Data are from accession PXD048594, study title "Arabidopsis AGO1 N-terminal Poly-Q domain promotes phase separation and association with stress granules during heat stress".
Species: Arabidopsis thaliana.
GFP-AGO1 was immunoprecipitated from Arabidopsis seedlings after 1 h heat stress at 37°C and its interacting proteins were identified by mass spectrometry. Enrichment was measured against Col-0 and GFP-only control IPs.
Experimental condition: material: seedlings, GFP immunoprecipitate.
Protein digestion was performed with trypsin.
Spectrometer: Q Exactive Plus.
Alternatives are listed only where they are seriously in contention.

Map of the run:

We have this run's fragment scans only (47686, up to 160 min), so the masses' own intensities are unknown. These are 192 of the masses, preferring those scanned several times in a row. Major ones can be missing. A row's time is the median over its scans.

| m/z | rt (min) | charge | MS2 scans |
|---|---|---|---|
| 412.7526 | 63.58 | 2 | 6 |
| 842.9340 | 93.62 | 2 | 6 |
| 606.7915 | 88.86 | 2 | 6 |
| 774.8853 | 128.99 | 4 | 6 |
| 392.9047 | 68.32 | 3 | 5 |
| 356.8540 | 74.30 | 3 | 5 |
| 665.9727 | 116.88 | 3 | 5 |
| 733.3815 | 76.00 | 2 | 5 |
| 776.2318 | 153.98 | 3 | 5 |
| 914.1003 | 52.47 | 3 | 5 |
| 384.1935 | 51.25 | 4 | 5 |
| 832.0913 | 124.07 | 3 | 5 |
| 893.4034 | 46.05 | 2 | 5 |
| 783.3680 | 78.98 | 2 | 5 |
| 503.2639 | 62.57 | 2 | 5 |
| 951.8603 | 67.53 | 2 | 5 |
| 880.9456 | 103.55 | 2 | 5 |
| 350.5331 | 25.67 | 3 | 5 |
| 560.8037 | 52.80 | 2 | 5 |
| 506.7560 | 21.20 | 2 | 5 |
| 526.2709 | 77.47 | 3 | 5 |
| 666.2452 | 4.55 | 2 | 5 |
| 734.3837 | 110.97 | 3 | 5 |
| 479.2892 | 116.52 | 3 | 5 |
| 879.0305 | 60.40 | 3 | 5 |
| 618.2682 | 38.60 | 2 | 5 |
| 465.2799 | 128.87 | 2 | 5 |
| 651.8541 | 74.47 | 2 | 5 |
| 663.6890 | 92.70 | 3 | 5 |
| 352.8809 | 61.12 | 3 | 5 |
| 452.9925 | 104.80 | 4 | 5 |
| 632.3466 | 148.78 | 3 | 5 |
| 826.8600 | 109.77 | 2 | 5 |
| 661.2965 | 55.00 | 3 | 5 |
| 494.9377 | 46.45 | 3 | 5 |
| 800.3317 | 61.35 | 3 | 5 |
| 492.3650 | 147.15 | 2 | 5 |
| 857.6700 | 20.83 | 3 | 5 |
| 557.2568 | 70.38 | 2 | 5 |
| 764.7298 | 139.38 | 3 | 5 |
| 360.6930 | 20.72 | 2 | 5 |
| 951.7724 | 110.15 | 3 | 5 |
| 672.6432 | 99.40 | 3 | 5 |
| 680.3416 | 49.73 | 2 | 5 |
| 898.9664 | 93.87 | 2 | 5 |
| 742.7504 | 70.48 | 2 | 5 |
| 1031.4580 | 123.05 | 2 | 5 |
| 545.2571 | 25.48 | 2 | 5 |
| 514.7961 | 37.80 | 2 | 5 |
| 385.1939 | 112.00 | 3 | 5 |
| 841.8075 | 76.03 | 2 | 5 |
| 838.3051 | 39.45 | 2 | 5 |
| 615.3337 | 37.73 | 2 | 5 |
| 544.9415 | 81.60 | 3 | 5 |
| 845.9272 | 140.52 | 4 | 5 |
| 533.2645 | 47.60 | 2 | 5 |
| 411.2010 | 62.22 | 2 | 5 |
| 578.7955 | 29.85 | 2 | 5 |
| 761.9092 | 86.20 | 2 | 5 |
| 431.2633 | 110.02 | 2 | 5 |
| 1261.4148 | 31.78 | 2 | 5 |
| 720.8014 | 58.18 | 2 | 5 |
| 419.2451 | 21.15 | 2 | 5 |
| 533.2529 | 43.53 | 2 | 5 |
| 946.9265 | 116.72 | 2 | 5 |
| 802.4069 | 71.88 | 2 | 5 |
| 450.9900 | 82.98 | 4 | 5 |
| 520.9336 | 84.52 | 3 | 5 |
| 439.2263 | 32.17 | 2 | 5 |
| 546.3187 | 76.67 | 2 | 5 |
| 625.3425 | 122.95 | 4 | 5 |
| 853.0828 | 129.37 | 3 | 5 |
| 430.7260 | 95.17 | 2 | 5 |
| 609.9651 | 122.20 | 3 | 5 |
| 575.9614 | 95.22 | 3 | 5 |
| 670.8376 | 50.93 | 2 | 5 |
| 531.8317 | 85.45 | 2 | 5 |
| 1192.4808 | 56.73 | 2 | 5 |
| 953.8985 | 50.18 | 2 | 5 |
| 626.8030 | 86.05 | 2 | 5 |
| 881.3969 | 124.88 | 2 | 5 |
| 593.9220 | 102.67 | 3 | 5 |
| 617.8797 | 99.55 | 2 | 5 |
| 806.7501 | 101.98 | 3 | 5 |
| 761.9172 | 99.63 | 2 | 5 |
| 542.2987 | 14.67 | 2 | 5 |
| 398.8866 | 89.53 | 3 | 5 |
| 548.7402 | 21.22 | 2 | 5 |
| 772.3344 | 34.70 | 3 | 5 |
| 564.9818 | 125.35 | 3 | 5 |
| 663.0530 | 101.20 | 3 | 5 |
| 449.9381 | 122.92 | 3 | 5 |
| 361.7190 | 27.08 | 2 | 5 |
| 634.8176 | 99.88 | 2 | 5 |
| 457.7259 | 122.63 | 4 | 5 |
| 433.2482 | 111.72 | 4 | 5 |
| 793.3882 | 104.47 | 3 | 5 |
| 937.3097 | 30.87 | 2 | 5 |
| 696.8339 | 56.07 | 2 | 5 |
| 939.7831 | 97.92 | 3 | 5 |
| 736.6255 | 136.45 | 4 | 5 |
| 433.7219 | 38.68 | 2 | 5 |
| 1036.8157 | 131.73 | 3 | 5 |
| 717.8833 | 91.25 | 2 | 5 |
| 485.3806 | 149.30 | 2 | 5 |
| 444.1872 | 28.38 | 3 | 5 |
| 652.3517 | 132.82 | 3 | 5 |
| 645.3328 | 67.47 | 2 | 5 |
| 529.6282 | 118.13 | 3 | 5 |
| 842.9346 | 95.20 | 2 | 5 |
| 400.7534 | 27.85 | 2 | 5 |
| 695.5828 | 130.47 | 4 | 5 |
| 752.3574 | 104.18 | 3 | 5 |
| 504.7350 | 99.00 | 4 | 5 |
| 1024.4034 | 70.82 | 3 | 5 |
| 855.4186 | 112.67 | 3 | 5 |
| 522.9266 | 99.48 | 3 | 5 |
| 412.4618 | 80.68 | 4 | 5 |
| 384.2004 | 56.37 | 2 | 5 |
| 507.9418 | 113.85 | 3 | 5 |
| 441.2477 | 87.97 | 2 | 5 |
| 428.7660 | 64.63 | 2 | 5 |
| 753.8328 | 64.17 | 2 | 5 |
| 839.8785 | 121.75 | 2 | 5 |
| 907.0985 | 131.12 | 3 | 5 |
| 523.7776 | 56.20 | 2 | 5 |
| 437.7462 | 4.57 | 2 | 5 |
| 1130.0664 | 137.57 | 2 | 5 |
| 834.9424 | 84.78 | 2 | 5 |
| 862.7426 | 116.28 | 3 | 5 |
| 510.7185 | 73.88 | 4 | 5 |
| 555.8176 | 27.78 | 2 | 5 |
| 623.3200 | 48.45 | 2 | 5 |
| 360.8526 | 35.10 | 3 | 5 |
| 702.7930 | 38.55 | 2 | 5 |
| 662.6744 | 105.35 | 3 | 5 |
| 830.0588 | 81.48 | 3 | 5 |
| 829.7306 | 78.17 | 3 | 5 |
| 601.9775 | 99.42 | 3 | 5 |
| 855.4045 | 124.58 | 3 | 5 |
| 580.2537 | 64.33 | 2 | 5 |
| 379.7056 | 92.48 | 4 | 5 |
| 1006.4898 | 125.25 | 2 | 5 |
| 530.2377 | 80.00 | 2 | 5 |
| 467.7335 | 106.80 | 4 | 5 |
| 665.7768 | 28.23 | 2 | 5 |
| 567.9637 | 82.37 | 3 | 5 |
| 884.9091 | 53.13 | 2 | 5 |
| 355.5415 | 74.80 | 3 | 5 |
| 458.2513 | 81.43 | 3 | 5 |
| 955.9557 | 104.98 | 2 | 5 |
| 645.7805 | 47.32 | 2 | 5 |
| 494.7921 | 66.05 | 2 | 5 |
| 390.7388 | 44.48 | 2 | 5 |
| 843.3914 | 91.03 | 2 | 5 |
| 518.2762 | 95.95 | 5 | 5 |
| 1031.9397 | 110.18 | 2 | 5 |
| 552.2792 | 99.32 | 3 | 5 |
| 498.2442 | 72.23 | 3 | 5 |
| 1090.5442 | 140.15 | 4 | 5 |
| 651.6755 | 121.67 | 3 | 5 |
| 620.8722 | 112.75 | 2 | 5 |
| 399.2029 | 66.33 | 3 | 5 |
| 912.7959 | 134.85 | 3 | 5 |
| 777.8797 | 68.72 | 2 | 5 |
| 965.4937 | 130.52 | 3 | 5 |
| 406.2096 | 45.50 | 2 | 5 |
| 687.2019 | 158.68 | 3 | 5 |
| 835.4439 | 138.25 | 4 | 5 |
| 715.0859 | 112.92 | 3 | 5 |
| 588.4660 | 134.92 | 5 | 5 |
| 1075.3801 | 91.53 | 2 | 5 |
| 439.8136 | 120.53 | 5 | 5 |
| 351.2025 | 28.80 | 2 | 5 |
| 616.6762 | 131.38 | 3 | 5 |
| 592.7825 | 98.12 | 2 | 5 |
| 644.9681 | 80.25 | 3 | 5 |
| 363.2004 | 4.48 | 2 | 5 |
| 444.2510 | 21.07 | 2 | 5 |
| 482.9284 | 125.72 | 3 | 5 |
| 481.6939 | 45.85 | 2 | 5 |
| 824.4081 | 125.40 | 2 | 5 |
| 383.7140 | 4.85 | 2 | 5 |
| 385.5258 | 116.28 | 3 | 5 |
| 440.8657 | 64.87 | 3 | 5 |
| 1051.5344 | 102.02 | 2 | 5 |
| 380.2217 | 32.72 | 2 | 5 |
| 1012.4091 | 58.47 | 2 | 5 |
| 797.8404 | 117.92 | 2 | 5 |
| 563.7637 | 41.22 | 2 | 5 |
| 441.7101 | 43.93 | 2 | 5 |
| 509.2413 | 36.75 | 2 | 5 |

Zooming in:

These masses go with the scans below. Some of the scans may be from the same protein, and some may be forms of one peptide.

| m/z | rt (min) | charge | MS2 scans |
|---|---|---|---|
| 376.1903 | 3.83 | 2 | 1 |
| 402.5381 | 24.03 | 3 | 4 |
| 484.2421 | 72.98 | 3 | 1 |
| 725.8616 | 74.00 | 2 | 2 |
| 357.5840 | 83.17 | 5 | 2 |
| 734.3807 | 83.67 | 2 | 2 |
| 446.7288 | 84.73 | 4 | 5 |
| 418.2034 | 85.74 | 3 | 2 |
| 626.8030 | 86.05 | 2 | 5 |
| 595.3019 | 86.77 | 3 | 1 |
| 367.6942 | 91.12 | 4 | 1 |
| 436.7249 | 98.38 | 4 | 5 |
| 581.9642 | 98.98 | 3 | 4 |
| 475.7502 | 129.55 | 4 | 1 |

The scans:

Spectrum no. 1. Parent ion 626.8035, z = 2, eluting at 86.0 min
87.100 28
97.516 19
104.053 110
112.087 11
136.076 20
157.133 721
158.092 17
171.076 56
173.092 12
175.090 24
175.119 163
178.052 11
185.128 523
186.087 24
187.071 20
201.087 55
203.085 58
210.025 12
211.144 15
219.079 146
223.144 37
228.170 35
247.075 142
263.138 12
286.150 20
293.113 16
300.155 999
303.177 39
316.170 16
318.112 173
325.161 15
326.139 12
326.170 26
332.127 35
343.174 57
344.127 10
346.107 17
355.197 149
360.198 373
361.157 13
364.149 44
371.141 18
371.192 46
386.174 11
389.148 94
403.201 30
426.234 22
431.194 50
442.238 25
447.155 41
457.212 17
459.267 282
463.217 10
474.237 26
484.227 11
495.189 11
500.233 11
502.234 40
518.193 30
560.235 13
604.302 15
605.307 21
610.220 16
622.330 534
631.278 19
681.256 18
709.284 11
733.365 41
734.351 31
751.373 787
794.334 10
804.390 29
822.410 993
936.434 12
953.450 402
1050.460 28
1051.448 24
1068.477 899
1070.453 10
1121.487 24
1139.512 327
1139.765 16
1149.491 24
Peak assignments: 175.119: y1 +R; 303.177: y2 +Q; 360.198: y3 +G; 459.267: y4 +V; 622.330: y5 +Y; 751.373: y6 +E; 822.410: y7 +A; 953.450: y8 +M; 1068.477: y9 +D; 1139.512: y10 +A; 185.128: b2 +LA; 300.155: b3 +D; 431.194: b4 +M; 502.234: b5 +A; 631.278: b6 +E; 794.334: b7 +Y; 158.092: y1-NH3; 286.150: y2-NH3; 343.174: y3-NH3; 442.238: y4-NH3; 605.307: y5-NH3; 733.365: y6-H2O; 734.351: y6-NH3; 1050.460: y9-H2O; 1051.448: y9-NH3; 484.227: b5-H2O; 157.133: a2; 403.201: a4; 474.237: a5; 173.092: int. AE-CO; 175.090: int. MA-CO; 186.087: int. GQ; 187.071: int. AD; 201.087: int. AE; 203.085: int. MA; 219.079: int. DM-CO; 247.075: int. DM; 263.138: int. YV; 293.113: int. EY; 318.112: int. ADM; 332.127: int. MAE; 364.149: int. AEY; 389.148: int. ADMA; 447.155: int. DMAE; 463.217: int. AEYV; 495.189: int. MAEY; 104.053: imm. M; 112.087: imm. R-NH3; 136.076: imm. Y
Potential peptides:
- LADMAEYVGQR - 0.99

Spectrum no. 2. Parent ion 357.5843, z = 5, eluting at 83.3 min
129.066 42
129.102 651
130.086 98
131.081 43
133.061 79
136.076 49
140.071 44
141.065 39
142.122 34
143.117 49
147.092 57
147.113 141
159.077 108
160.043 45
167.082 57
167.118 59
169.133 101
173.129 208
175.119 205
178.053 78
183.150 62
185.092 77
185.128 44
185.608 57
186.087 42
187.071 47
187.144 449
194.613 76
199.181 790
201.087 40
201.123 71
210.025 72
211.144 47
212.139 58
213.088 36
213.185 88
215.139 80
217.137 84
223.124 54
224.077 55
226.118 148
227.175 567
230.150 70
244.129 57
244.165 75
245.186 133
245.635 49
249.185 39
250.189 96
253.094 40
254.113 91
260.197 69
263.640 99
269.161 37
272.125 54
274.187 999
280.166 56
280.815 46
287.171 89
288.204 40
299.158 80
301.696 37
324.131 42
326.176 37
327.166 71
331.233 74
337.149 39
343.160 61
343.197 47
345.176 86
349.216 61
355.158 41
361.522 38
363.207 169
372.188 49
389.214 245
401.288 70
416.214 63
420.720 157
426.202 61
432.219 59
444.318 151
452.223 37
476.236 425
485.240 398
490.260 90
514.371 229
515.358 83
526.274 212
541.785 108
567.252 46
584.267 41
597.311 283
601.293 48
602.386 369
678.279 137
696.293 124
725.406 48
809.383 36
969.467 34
Peak assignments: 175.119: y1 +R; 274.187: y2 +V; 389.214: y3 +D; 526.274: y4 +H; 263.640: y4++; 597.311: y5 +A; 299.158: y5++; 725.406: y6 +K; 363.207: y6++; 420.720: y7++ +D; 280.815: y7+++; 969.467: y8 +E; 485.240: y8++; 541.785: y9++ +I; 361.522: y9+++; 230.150: b2 +TK; 345.176: b3 +D; 416.214: b4 +A; 601.293: b6 +GQ; 372.188: y3-NH3; 476.236: y8-H2O++; 212.139: b2-H2O; 327.166: b3-H2O; 584.267: b6-NH3; 343.160: b7-NH3++; 324.131: int. AHD; 343.197: int. QTI; 452.223: int. DKAH
Potential peptides:
- TKDAGQTIEDKAHDVR - 0.99

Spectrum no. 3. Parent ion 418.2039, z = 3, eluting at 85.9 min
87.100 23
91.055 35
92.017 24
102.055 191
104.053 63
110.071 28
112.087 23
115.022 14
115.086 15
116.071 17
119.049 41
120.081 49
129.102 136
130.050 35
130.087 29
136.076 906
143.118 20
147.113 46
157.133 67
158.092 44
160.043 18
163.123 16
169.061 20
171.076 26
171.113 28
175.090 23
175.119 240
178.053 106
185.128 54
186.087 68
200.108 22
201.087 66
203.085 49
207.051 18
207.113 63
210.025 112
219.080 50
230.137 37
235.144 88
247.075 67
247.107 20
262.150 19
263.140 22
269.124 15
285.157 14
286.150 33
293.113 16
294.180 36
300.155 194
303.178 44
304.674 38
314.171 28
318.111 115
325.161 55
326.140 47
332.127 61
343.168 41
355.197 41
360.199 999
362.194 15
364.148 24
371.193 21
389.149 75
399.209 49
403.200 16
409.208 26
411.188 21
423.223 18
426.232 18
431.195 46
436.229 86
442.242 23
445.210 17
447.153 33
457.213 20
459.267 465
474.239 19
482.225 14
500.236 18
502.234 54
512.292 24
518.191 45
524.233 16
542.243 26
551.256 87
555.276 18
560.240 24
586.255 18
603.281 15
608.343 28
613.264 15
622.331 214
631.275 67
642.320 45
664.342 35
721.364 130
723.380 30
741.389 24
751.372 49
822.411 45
Same neutral mass as scan 1, at another charge and at about the same time. Shared peaks include that scan's b6, y1, y2, y3, y4, y5, y6 and y7.
Peak assignments: 175.119: y1 +R; 303.178: y2 +Q; 360.199: y3 +G; 459.267: y4 +V; 230.137: y4++; 622.331: y5 +Y; 751.372: y6 +E; 822.411: y7 +A; 185.128: b2 +LA; 300.155: b3 +D; 431.195: b4 +M; 502.234: b5 +A; 631.275: b6 +E; 158.092: y1-NH3; 286.150: y2-NH3; 343.168: y3-NH3; 442.242: y4-NH3; 403.200: y7-NH3++; 613.264: b6-H2O; 157.133: a2; 474.239: a5; 603.281: a6; 175.090: int. MA-CO; 186.087: int. GQ; 201.087: int. AE; 203.085: int. MA; 219.080: int. DM-CO; 235.144: int. YV-CO; 247.075: int. DM; 263.140: int. YV; 285.157: int. VGQ; 293.113: int. EY; 318.111: int. ADM; 332.127: int. MAE; 364.148: int. AEY; 389.149: int. ADMA; 447.153: int. DMAE; 102.055: imm. E; 104.053: imm. M; 112.087: imm. R-NH3; 136.076: imm. Y
Potential peptides:
- LADMAEYVGQR - 0.99

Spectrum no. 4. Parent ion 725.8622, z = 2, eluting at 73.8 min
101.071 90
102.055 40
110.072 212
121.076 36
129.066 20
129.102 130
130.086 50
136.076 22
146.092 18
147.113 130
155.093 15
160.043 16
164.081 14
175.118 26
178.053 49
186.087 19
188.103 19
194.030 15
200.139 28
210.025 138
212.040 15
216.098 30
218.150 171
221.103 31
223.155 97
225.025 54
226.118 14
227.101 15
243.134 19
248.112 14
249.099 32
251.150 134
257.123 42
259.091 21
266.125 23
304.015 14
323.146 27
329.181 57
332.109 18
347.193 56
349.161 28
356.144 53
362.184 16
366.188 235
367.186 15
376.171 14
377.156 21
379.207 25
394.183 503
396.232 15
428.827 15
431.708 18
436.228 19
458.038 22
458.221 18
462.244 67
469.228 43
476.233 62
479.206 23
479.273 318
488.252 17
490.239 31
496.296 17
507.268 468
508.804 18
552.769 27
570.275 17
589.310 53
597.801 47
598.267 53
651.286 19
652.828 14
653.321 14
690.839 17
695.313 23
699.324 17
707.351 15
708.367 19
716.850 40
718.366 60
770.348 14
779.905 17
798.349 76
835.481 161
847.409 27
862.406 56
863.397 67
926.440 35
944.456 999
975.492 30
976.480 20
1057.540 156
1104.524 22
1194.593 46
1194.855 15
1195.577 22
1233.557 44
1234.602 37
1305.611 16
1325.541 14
Peak assignments: 147.113: y1 +K; 218.150: y2 +A; 347.193: y3 +E; 476.233: y4 +E; 589.310: y5 +L; 718.366: y6 +E; 847.409: y7 +E; 944.456: y8 +P; 1057.540: y9 +I; 1194.593: y10 +H; 597.801: y10++; 129.066: b2 +AG; 257.123: b3 +Q; 394.183: b4 +H; 507.268: b5 +I; 367.186: b7++ +PE; 862.406: b8 +E; 431.708: b8++; 975.492: b9 +L; 488.252: b9++; 1104.524: b10 +E; 552.769: b10++; 1233.557: b11 +E; 129.102: y1-H2O; 130.086: y1-NH3; 200.139: y2-H2O; 329.181: y3-H2O; 458.221: y4-H2O; 926.440: y8-H2O; 1305.611: y11-NH3; 652.828: y11-H2O++; 653.321: y11-NH3++; 376.171: b4-H2O; 377.156: b4-NH3; 490.239: b5-NH3; 101.071: a2; 366.188: a4; 479.273: a5; 716.850: prec-H2O++; 186.087: int. GQ; 223.155: int. HI-CO; 227.101: int. PE; 243.134: int. EL; 251.150: int. HI; 259.091: int. EE; 266.125: int. QH; 323.146: int. GQH; 356.144: int. PEE; 379.207: int. QHI; 436.228: int. GQHI; 469.228: int. IPEE; 102.055: imm. E; 110.072: imm. H
Potential peptides:
- AGQHIPEELEEAK - 0.99

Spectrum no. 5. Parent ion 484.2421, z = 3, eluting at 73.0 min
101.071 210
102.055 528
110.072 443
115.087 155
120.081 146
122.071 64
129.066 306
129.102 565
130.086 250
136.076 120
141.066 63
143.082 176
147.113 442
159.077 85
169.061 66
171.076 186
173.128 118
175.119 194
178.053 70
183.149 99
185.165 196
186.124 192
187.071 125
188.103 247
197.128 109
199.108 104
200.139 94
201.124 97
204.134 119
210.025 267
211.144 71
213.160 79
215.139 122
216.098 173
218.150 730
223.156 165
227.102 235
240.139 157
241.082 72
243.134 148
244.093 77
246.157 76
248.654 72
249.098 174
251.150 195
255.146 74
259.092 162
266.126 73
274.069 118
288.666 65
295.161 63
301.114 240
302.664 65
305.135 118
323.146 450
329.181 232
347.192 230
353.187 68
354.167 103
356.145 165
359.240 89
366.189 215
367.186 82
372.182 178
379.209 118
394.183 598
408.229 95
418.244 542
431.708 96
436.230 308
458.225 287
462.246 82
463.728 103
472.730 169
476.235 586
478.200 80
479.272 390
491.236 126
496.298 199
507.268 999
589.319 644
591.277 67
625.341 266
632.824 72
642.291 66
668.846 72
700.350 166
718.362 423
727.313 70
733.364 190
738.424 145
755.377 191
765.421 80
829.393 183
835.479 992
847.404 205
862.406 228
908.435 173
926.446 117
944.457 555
The same neutral mass as scan 4, at another charge. Recurring here: scan 4's y1, y2, y3, y4, y5, y6, y7 and y8.
Peak assignments: 147.113: y1 +K; 218.150: y2 +A; 347.192: y3 +E; 476.235: y4 +E; 589.319: y5 +L; 295.161: y5++; 718.362: y6 +E; 847.404: y7 +E; 944.457: y8 +P; 472.730: y8++; 129.066: b2 +AG; 394.183: b4 +QH; 507.268: b5 +I; 302.664: b6++ +P; 733.364: b7 +E; 367.186: b7++; 862.406: b8 +E; 431.708: b8++; 129.102: y1-H2O; 130.086: y1-NH3; 200.139: y2-H2O; 201.124: y2-NH3; 329.181: y3-H2O; 458.225: y4-H2O; 700.350: y6-H2O; 829.393: y7-H2O; 926.446: y8-H2O; 463.728: y8-H2O++; 101.071: a2; 366.189: a4; 479.272: a5; 183.149: int. IP-CO; 199.108: int. PE-CO; 211.144: int. IP; 215.139: int. EL-CO; 223.156: int. HI-CO; 227.102: int. PE; 241.082: int. EE-H2O; 243.134: int. EL; 251.150: int. HI; 259.092: int. EE; 266.126: int. QH; 323.146: int. GQH; 356.145: int. PEE; 379.209: int. QHI; 436.230: int. GQHI; 727.313: int. PEELEE; 102.055: imm. E; 110.072: imm. H
Potential peptides:
- AGQHIPEELEEAK - 0.99

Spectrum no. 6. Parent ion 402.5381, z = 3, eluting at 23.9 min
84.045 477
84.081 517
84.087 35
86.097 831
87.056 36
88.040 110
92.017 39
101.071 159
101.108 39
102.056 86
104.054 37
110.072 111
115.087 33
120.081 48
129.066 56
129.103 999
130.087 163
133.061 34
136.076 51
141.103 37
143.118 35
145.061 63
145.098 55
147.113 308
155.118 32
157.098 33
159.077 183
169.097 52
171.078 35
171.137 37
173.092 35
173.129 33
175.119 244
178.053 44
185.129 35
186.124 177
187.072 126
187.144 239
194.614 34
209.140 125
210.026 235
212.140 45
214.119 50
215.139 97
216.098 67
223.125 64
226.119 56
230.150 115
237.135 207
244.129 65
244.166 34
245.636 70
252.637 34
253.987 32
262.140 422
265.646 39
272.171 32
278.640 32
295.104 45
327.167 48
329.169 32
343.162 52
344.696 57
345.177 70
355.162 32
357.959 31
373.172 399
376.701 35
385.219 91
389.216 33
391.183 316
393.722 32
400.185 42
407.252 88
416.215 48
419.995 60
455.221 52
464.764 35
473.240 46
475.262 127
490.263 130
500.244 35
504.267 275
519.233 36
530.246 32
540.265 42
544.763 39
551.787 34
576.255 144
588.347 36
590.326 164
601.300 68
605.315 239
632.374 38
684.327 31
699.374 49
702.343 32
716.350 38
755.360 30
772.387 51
Compared with scan 2, the neutral mass is about 578.29 Da lighter. Shared peaks include that scan's b2, b3, b4 and b6. Moved by the same mass, divided by the ion's charge: scan 2's y6 to 147.113 (y1 here), y8 to 391.183 (y3 here), y9++ to 252.637 (y4++ here).
Peak assignments: 147.113: y1 +K; 262.140: y2 +D; 391.183: y3 +E; 504.267: y4 +I; 252.637: y4++; 605.315: y5 +T; 230.150: b2 +TK; 345.177: b3 +D; 173.092: b3++; 416.215: b4 +A; 473.240: b5 +G; 601.300: b6 +Q; 702.343: b7 +T; 530.246: b10++ +IED; 129.103: y1-H2O; 130.087: y1-NH3; 244.129: y2-H2O; 373.172: y3-H2O; 716.350: y6-NH3; 772.387: y7-H2O; 212.140: b2-H2O; 327.167: b3-H2O; 455.221: b5-H2O; 684.327: b7-H2O; 343.162: b7-NH3++; 84.045: imm. E-H2O; 84.081: imm. K-NH3; 86.097: imm. L/I; 88.040: imm. D; 101.071: imm. Q; 101.108: imm. K; 102.056: imm. E
Potential peptides:
- TKDAGQTIEDK - 0.99

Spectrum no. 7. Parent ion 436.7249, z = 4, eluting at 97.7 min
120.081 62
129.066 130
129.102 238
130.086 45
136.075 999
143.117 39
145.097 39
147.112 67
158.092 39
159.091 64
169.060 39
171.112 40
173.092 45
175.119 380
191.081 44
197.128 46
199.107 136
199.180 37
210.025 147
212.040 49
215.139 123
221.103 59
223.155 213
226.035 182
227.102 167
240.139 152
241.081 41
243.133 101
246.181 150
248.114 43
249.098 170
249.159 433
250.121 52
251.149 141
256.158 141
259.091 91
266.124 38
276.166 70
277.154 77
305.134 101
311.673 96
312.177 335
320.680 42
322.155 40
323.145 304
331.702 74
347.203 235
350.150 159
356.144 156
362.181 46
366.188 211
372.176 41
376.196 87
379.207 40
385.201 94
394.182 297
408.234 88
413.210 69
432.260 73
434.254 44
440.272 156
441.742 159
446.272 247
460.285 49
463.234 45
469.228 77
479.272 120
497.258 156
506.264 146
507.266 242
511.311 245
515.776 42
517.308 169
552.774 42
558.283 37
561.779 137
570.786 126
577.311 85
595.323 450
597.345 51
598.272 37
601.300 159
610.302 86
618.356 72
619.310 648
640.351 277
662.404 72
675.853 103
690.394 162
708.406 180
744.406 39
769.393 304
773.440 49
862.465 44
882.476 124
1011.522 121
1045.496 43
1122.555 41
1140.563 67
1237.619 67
Compared with scan 4, the neutral mass is about 293.16 Da heavier. Recurring here: that scan's b2, b4, b5 and b10++. Shifted by that mass: that scan's y1 to 440.272 (y3 here), y2 to 511.311 (y4 here), y3 to 640.351 (y5 here), y4 to 769.393 (y6 here), y5 to 882.476 (y7 here).
Peak assignments: 175.119: y1 +R; 312.177: y2 +H; 440.272: y3 +K; 511.311: y4 +A; 256.158: y4++; 640.351: y5 +E; 320.680: y5++; 769.393: y6 +E; 385.201: y6++; 882.476: y7 +L; 441.742: y7++; 1011.522: y8 +E; 506.264: y8++; 1140.563: y9 +E; 570.786: y9++; 1237.619: y10 +P; 619.310: y10++; 413.210: y10+++; 675.853: y11++ +I; 558.283: y14+++ +GQH; 129.066: b2 +AG; 394.182: b4 +QH; 507.266: b5 +I; 552.774: b10++; 158.092: y1-NH3; 311.673: y5-H2O++; 376.196: y6-H2O++; 497.258: y8-H2O++; 1122.555: y9-H2O; 561.779: y9-H2O++; 610.302: y10-H2O++; 366.188: a4; 479.272: a5; 323.145: int. GQH; 356.144: int. PEE; 372.176: int. EEL; 379.207: int. QHI; 469.228: int. IPEE; 598.272: int. PEELE
Potential peptides:
- AGQHIPEELEEAKHR - 0.98

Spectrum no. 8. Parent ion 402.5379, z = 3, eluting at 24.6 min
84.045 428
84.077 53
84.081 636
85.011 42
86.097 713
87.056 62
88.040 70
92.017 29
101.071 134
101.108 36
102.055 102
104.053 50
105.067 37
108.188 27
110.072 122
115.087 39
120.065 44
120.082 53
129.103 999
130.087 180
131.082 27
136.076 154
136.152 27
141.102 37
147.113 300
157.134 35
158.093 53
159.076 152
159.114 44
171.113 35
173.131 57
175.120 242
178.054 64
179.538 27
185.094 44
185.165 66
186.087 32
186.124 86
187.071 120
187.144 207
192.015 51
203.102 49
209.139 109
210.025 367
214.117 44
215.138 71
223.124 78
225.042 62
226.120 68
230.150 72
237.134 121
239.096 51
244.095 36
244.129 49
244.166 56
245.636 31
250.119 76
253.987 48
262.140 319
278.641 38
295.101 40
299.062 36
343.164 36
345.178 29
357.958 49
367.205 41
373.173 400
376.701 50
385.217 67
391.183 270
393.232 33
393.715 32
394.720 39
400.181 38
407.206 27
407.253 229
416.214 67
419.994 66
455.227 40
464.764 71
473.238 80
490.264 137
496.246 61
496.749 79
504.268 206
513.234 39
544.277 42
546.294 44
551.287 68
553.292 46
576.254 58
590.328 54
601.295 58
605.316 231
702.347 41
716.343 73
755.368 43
The same precursor as scan 6. The peaks in common include that scan's b5, b6, b7, y1, y2, y3, y4 and y5.
Peak assignments: 147.113: y1 +K; 262.140: y2 +D; 391.183: y3 +E; 504.268: y4 +I; 605.316: y5 +T; 230.150: b2 +TK; 345.178: b3 +D; 416.214: b4 +A; 473.238: b5 +G; 601.295: b6 +Q; 702.347: b7 +T; 129.103: y1-H2O; 130.087: y1-NH3; 244.129: y2-H2O; 373.173: y3-H2O; 716.343: y6-NH3; 455.227: b5-H2O; 343.164: b7-NH3++; 244.095: int. DAG; 84.045: imm. E-H2O; 84.081: imm. K-NH3; 86.097: imm. L/I; 88.040: imm. D; 101.071: imm. Q; 101.108: imm. K; 102.055: imm. E
Potential peptides:
- TKDAGQTIEDK - 0.99

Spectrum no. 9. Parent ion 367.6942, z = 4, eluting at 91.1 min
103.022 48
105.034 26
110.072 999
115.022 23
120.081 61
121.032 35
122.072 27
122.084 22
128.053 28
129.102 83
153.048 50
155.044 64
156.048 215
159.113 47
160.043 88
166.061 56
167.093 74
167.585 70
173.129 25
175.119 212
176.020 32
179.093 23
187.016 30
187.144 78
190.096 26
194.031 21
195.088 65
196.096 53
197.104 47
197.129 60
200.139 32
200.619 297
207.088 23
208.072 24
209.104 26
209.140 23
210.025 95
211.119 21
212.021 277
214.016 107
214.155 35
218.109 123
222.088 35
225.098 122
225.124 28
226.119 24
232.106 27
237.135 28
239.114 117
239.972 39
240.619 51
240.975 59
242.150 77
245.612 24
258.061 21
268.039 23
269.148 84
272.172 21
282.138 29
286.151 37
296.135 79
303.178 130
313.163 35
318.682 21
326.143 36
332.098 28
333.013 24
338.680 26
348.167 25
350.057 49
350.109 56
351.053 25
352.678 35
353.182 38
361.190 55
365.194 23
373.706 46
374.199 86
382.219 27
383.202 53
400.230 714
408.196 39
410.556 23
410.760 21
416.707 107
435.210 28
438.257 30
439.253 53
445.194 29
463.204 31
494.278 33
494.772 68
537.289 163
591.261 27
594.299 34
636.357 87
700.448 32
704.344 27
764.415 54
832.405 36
Peak assignments: 175.119: y1 +R; 303.178: y2 +Q; 400.230: y3 +P; 200.619: y3++; 537.289: y4 +H; 269.148: y4++; 636.357: y5 +V; 318.682: y5++; 764.415: y6 +Q; 439.253: y7++ +L; 410.556: y10+++ +SHQ; 239.114: b2 +TH; 326.143: b3 +S; 463.204: b4 +H; 232.106: b4++; 591.261: b5 +Q; 296.135: b5++; 704.344: b6 +L; 352.678: b6++; 832.405: b7 +Q; 416.707: b7++; 286.151: y2-NH3; 382.219: y3-H2O; 383.202: y3-NH3; 374.199: y6-NH3++; 494.772: y8-NH3++; 445.194: b4-H2O; 408.196: b7-NH3++; 211.119: a2; 435.210: a4; 197.104: int. HS-CO; 207.088: int. HS-H2O; 209.140: int. VH-CO; 214.155: int. QL-CO; 225.098: int. HS; 226.119: int. PQ; 237.135: int. VH; 242.150: int. QL; 365.194: int. QVH; 110.072: imm. H
Potential peptides:
- THSHQLQVHPQR - 0.99

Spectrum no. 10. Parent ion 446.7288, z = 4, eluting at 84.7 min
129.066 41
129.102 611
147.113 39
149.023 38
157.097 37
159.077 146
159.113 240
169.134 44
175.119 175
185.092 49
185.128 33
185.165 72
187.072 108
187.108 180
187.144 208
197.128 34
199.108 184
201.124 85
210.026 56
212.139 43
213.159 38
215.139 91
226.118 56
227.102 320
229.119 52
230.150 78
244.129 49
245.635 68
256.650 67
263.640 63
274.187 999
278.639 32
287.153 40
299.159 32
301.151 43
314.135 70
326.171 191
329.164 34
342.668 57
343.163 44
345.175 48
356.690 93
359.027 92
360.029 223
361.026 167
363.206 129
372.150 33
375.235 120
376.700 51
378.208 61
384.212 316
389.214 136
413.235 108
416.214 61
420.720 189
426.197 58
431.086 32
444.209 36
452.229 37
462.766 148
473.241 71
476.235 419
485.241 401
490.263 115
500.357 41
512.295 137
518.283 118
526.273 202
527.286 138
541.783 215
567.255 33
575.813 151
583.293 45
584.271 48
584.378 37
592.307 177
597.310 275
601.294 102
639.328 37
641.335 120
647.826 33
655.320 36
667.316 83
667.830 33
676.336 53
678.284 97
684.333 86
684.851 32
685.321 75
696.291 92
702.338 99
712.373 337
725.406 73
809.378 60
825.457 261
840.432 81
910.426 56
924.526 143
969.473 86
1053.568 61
The same neutral mass as scan 2, at another charge. Shared peaks include that scan's y5, y5++, y6, y6++, y7++, y8, y8++ and y9++.
Peak assignments: 175.119: y1 +R; 274.187: y2 +V; 389.214: y3 +D; 526.273: y4 +H; 263.640: y4++; 597.310: y5 +A; 299.159: y5++; 725.406: y6 +K; 363.206: y6++; 840.432: y7 +D; 420.720: y7++; 969.473: y8 +E; 485.241: y8++; 541.783: y9++ +I; 592.307: y10++ +T; 684.851: y12++ +GQ; 230.150: b2 +TK; 345.175: b3 +D; 416.214: b4 +A; 601.294: b6 +GQ; 301.151: b6++; 702.338: b7 +T; 476.235: y8-H2O++; 647.826: y11-NH3++; 676.336: y12-NH3++; 212.139: b2-H2O; 584.271: b6-NH3; 684.333: b7-H2O; 685.321: b7-NH3; 342.668: b7-H2O++; 343.163: b7-NH3++; 372.150: int. DAGQ; 444.209: int. EDKA
Potential peptides:
- TKDAGQTIEDKAHDVR - 0.99

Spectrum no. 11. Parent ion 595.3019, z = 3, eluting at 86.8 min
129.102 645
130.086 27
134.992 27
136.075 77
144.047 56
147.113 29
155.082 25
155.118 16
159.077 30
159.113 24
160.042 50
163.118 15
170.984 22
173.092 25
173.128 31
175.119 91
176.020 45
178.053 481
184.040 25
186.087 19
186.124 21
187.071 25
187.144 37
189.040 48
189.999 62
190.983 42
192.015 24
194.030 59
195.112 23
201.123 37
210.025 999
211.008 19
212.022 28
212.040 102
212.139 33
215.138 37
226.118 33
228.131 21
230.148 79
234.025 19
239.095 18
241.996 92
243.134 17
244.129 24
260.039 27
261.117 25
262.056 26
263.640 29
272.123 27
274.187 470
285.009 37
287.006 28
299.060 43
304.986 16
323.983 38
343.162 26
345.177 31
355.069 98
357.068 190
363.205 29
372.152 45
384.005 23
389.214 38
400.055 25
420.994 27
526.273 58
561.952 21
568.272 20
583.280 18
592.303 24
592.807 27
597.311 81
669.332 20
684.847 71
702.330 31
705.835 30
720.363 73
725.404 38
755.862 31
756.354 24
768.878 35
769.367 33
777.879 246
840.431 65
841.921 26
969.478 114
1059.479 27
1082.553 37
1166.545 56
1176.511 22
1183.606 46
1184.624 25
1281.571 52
Same neutral mass as scan 2, at another charge, but 3 min later. Shared peaks include scan 2's y2, y3, y4, y4++, y5, y6, y6++ and y8.
Peak assignments: 175.119: y1 +R; 274.187: y2 +V; 389.214: y3 +D; 195.112: y3++; 526.273: y4 +H; 263.640: y4++; 597.311: y5 +A; 725.404: y6 +K; 363.205: y6++; 840.431: y7 +D; 969.478: y8 +E; 1082.553: y9 +I; 1183.606: y10 +T; 592.303: y10++; 684.847: y12++ +GQ; 720.363: y13++ +A; 777.879: y14++ +D; 841.921: y15++ +K; 230.148: b2 +TK; 345.177: b3 +D; 173.092: b3++; 755.862: b14++; 768.878: y14-H2O++; 769.367: y14-NH3++; 212.139: b2-H2O; 583.280: b6-H2O; 343.162: b7-NH3++; 372.152: int. DAGQ; 592.807: y10++ 13C
Potential peptides:
- TKDAGQTIEDKAHDVR - 0.99

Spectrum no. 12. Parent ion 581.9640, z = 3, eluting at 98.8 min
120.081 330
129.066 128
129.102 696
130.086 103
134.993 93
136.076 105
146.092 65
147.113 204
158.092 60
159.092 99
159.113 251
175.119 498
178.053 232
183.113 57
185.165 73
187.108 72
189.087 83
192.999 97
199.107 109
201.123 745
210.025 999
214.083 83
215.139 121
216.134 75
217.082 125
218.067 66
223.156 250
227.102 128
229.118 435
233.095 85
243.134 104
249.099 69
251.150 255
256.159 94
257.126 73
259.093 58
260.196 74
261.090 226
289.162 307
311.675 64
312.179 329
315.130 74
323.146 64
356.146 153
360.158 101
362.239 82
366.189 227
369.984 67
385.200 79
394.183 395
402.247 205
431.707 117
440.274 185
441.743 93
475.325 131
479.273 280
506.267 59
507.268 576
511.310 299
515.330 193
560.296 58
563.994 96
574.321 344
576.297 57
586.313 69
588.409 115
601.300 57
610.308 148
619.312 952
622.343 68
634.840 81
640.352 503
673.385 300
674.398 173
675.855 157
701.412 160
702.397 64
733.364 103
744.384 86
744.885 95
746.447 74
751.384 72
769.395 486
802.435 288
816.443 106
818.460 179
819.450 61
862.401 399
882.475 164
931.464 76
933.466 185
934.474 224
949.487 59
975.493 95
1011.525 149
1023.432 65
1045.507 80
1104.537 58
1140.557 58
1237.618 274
Same neutral mass as scan 7, in a different charge state. Recurring here: scan 7's y7, y7++, y8, y8++, y9, y10, y10++ and y11++.
Peak assignments: 175.119: y1 +R; 312.179: y2 +H; 440.274: y3 +K; 511.310: y4 +A; 256.159: y4++; 640.352: y5 +E; 769.395: y6 +E; 385.200: y6++; 882.475: y7 +L; 441.743: y7++; 1011.525: y8 +E; 506.267: y8++; 1140.557: y9 +E; 1237.618: y10 +P; 619.312: y10++; 675.855: y11++ +I; 744.384: y12++ +H; 129.066: b2 +AG; 257.126: b3 +Q; 394.183: b4 +H; 507.268: b5 +I; 733.364: b7 +PE; 862.401: b8 +E; 431.707: b8++; 975.493: b9 +L; 1104.537: b10 +E; 158.092: y1-NH3; 622.343: y5-H2O; 311.675: y5-H2O++; 751.384: y6-H2O; 610.308: y10-H2O++; 586.313: b6-H2O; 366.189: a4; 479.273: a5; 323.146: int. GQH; 356.146: int. PEE; 744.885: y12++ 13C
Potential peptides:
- AGQHIPEELEEAKHR - 0.99

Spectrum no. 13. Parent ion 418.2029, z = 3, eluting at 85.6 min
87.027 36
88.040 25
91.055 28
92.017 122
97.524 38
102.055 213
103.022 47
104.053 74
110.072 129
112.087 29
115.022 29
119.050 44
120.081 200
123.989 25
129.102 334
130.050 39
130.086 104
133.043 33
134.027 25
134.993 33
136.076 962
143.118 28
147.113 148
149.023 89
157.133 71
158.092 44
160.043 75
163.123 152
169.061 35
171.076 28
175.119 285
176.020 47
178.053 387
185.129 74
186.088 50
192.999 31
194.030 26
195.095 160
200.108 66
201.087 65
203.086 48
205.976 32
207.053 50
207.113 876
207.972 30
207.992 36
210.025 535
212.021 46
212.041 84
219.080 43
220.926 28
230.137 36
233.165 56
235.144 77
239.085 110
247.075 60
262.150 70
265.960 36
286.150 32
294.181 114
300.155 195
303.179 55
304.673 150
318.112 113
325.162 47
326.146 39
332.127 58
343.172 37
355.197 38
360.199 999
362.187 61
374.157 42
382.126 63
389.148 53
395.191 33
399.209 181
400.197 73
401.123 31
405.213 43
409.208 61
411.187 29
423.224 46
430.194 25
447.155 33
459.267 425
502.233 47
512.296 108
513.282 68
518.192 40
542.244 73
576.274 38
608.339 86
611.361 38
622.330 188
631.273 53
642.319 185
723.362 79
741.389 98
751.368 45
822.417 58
The same precursor as scan 3 and at about the same time. The peaks in common include scan 3's y1, y2, y3, y4, y4++, y5, y6 and y7.
Peak assignments: 175.119: y1 +R; 303.179: y2 +Q; 360.199: y3 +G; 459.267: y4 +V; 230.137: y4++; 622.330: y5 +Y; 751.368: y6 +E; 822.417: y7 +A; 185.129: b2 +LA; 300.155: b3 +D; 502.233: b5 +MA; 631.273: b6 +E; 158.092: y1-NH3; 286.150: y2-NH3; 343.172: y3-NH3; 157.133: a2; 318.112: int. ADM; 332.127: int. MAE; 389.148: int. ADMA; 447.155: int. DMAE; 88.040: imm. D; 102.055: imm. E; 104.053: imm. M; 112.087: imm. R-NH3; 136.076: imm. Y
Potential peptides:
- LADMAEYVGQR - 0.99

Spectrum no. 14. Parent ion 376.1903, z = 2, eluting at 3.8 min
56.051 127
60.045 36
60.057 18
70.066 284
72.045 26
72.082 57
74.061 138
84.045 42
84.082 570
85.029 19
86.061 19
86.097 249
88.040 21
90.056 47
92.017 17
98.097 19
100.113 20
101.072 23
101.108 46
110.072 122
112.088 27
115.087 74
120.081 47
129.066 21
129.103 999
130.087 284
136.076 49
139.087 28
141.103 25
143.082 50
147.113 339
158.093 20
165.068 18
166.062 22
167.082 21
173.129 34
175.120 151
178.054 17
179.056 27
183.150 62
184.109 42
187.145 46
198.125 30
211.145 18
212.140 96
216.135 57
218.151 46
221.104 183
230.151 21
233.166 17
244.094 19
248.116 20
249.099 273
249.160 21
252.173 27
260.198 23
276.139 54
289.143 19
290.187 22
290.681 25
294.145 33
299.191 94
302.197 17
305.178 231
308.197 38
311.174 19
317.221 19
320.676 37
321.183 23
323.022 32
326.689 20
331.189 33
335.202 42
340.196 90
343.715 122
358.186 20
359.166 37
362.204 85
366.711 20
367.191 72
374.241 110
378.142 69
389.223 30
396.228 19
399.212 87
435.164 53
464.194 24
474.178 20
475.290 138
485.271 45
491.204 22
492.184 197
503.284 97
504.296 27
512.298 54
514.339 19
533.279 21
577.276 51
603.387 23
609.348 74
Peak assignments: 147.113: y1 +K; 260.198: y2 +I; 317.221: y3 +G; 374.241: y4 +G; 503.284: y5 +E; 320.676: y6++ +H; 249.099: b2 +[-17.0265]-QH; 378.142: b3 +E; 435.164: b4 +G; 492.184: b5 +G; 129.103: y1-H2O; 130.087: y1-NH3; 485.271: y5-H2O; 474.178: b5-H2O; 84.045: a1; 221.104: a2; 464.194: a5; 367.191: prec-H2O++; 244.094: int. EGG; 84.082: imm. K-NH3; 86.097: imm. L/I; 101.072: imm. Q; 101.108: imm. K; 110.072: imm. H
Potential peptides:
- [-17.0265]-QHEGGIK - 0.99

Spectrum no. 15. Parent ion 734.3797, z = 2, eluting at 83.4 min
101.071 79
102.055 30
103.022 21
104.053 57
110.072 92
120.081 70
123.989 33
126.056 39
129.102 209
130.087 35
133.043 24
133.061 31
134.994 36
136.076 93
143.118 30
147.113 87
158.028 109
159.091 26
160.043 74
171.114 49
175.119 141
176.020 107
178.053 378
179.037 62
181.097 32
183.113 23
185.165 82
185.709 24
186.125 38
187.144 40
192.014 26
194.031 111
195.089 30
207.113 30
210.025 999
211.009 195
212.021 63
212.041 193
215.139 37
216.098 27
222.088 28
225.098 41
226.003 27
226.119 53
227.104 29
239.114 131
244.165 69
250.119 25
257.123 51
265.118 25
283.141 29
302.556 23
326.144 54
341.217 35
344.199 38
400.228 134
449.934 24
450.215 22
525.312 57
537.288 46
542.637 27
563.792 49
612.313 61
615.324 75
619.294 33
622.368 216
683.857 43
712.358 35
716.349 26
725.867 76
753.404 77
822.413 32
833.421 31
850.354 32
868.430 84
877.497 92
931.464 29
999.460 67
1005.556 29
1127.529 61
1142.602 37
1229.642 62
Same neutral mass as scan 9, at another charge, but 8 min earlier. Shared peaks include scan 9's b2, b3, y1, y3 and y4.
Peak assignments: 175.119: y1 +R; 400.228: y3 +PQ; 537.288: y4 +H; 877.497: y7 +LQV; 1005.556: y8 +Q; 1142.602: y9 +H; 1229.642: y10 +S; 615.324: y10++; 683.857: y11++ +H; 239.114: b2 +TH; 326.144: b3 +S; 931.464: b8; 725.867: prec-NH3++; 101.071: imm. Q; 110.072: imm. H
Potential peptides:
- THSHQLQVHPQR - 0.99

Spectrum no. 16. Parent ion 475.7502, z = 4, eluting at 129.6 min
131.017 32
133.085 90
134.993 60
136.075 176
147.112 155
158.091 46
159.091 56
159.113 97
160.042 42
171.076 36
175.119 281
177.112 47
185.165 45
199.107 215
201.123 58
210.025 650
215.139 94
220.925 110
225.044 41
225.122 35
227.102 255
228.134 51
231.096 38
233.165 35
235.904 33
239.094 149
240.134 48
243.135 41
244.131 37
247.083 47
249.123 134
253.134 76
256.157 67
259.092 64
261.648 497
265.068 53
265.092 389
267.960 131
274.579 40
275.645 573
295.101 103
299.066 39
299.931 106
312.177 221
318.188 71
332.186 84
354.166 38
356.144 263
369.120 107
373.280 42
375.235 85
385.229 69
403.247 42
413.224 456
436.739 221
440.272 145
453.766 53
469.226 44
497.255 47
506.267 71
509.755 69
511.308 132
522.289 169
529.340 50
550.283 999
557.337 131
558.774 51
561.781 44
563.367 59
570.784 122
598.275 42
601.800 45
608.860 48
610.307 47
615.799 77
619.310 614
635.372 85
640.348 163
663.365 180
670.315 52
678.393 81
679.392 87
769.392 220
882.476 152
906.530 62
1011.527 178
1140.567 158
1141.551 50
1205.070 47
Relative to scan 7, the neutral mass is about 156.10 Da heavier. Shared peaks include that scan's y5, y6, y7, y8, y8++, y9, y9++ and y10++. Moved by the same mass: that scan's b4 to 550.283 (b5 here), b5 to 663.365 (b6 here).
Peak assignments: 175.119: y1 +R; 312.177: y2 +H; 440.272: y3 +K; 511.308: y4 +A; 256.157: y4++; 640.348: y5 +E; 769.392: y6 +E; 882.476: y7 +L; 1011.527: y8 +E; 506.267: y8++; 1140.567: y9 +E; 570.784: y9++; 619.310: y10++ +P; 413.224: b4; 550.283: b5 +H; 275.645: b5++; 663.365: b6 +I; 332.186: b6++; 509.755: b9++ +PEE; 158.091: y1-NH3; 497.255: y8-H2O++; 561.781: y9-H2O++; 610.307: y10-H2O++; 385.229: a4; 522.289: a5; 635.372: a6; 199.107: int. PE-CO; 215.139: int. EL-CO; 225.122: int. EL-H2O; 227.102: int. PE; 231.096: int. EE-CO; 243.135: int. EL; 259.092: int. EE; 356.144: int. PEE; 469.226: int. IPEE
Potential peptides:
- RAGQHIPEELEEAKHR - 0.99

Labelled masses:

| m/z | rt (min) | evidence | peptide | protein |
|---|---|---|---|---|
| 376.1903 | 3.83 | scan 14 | [-17.0265]-QHEGGIK | At3g01570 |
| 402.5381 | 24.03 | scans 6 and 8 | TKDAGQTIEDK | At3g01570 |
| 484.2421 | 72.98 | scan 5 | AGQHIPEELEEAK | At3g01570 |
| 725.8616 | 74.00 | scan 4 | AGQHIPEELEEAK | At3g01570 |
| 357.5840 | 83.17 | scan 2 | TKDAGQTIEDKAHDVR | At3g01570 |
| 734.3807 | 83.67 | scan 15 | THSHQLQVHPQR | At3g01570 |
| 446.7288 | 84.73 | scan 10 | TKDAGQTIEDKAHDVR | At3g01570 |
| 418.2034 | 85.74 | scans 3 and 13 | LADMAEYVGQR | At3g01570 |
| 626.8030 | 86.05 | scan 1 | LADMAEYVGQR | At3g01570 |
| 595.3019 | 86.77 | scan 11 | TKDAGQTIEDKAHDVR | At3g01570 |
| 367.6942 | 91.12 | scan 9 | THSHQLQVHPQR | At3g01570 |
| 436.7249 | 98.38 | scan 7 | AGQHIPEELEEAKHR | At3g01570 |
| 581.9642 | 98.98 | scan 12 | AGQHIPEELEEAKHR | At3g01570 |
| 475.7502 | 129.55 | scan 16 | RAGQHIPEELEEAKHR | At3g01570 |

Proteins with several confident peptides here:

- Scans 1, 2, 3, 4, 5, 6, 7, 8, 9, 10, 11, 12, 13, 14, 15 and 16: 8 peptides of Oleosin 5 (At3g01570, Q9SS98). These scans cover residues 6-24 and 116-158 of its 183 residues.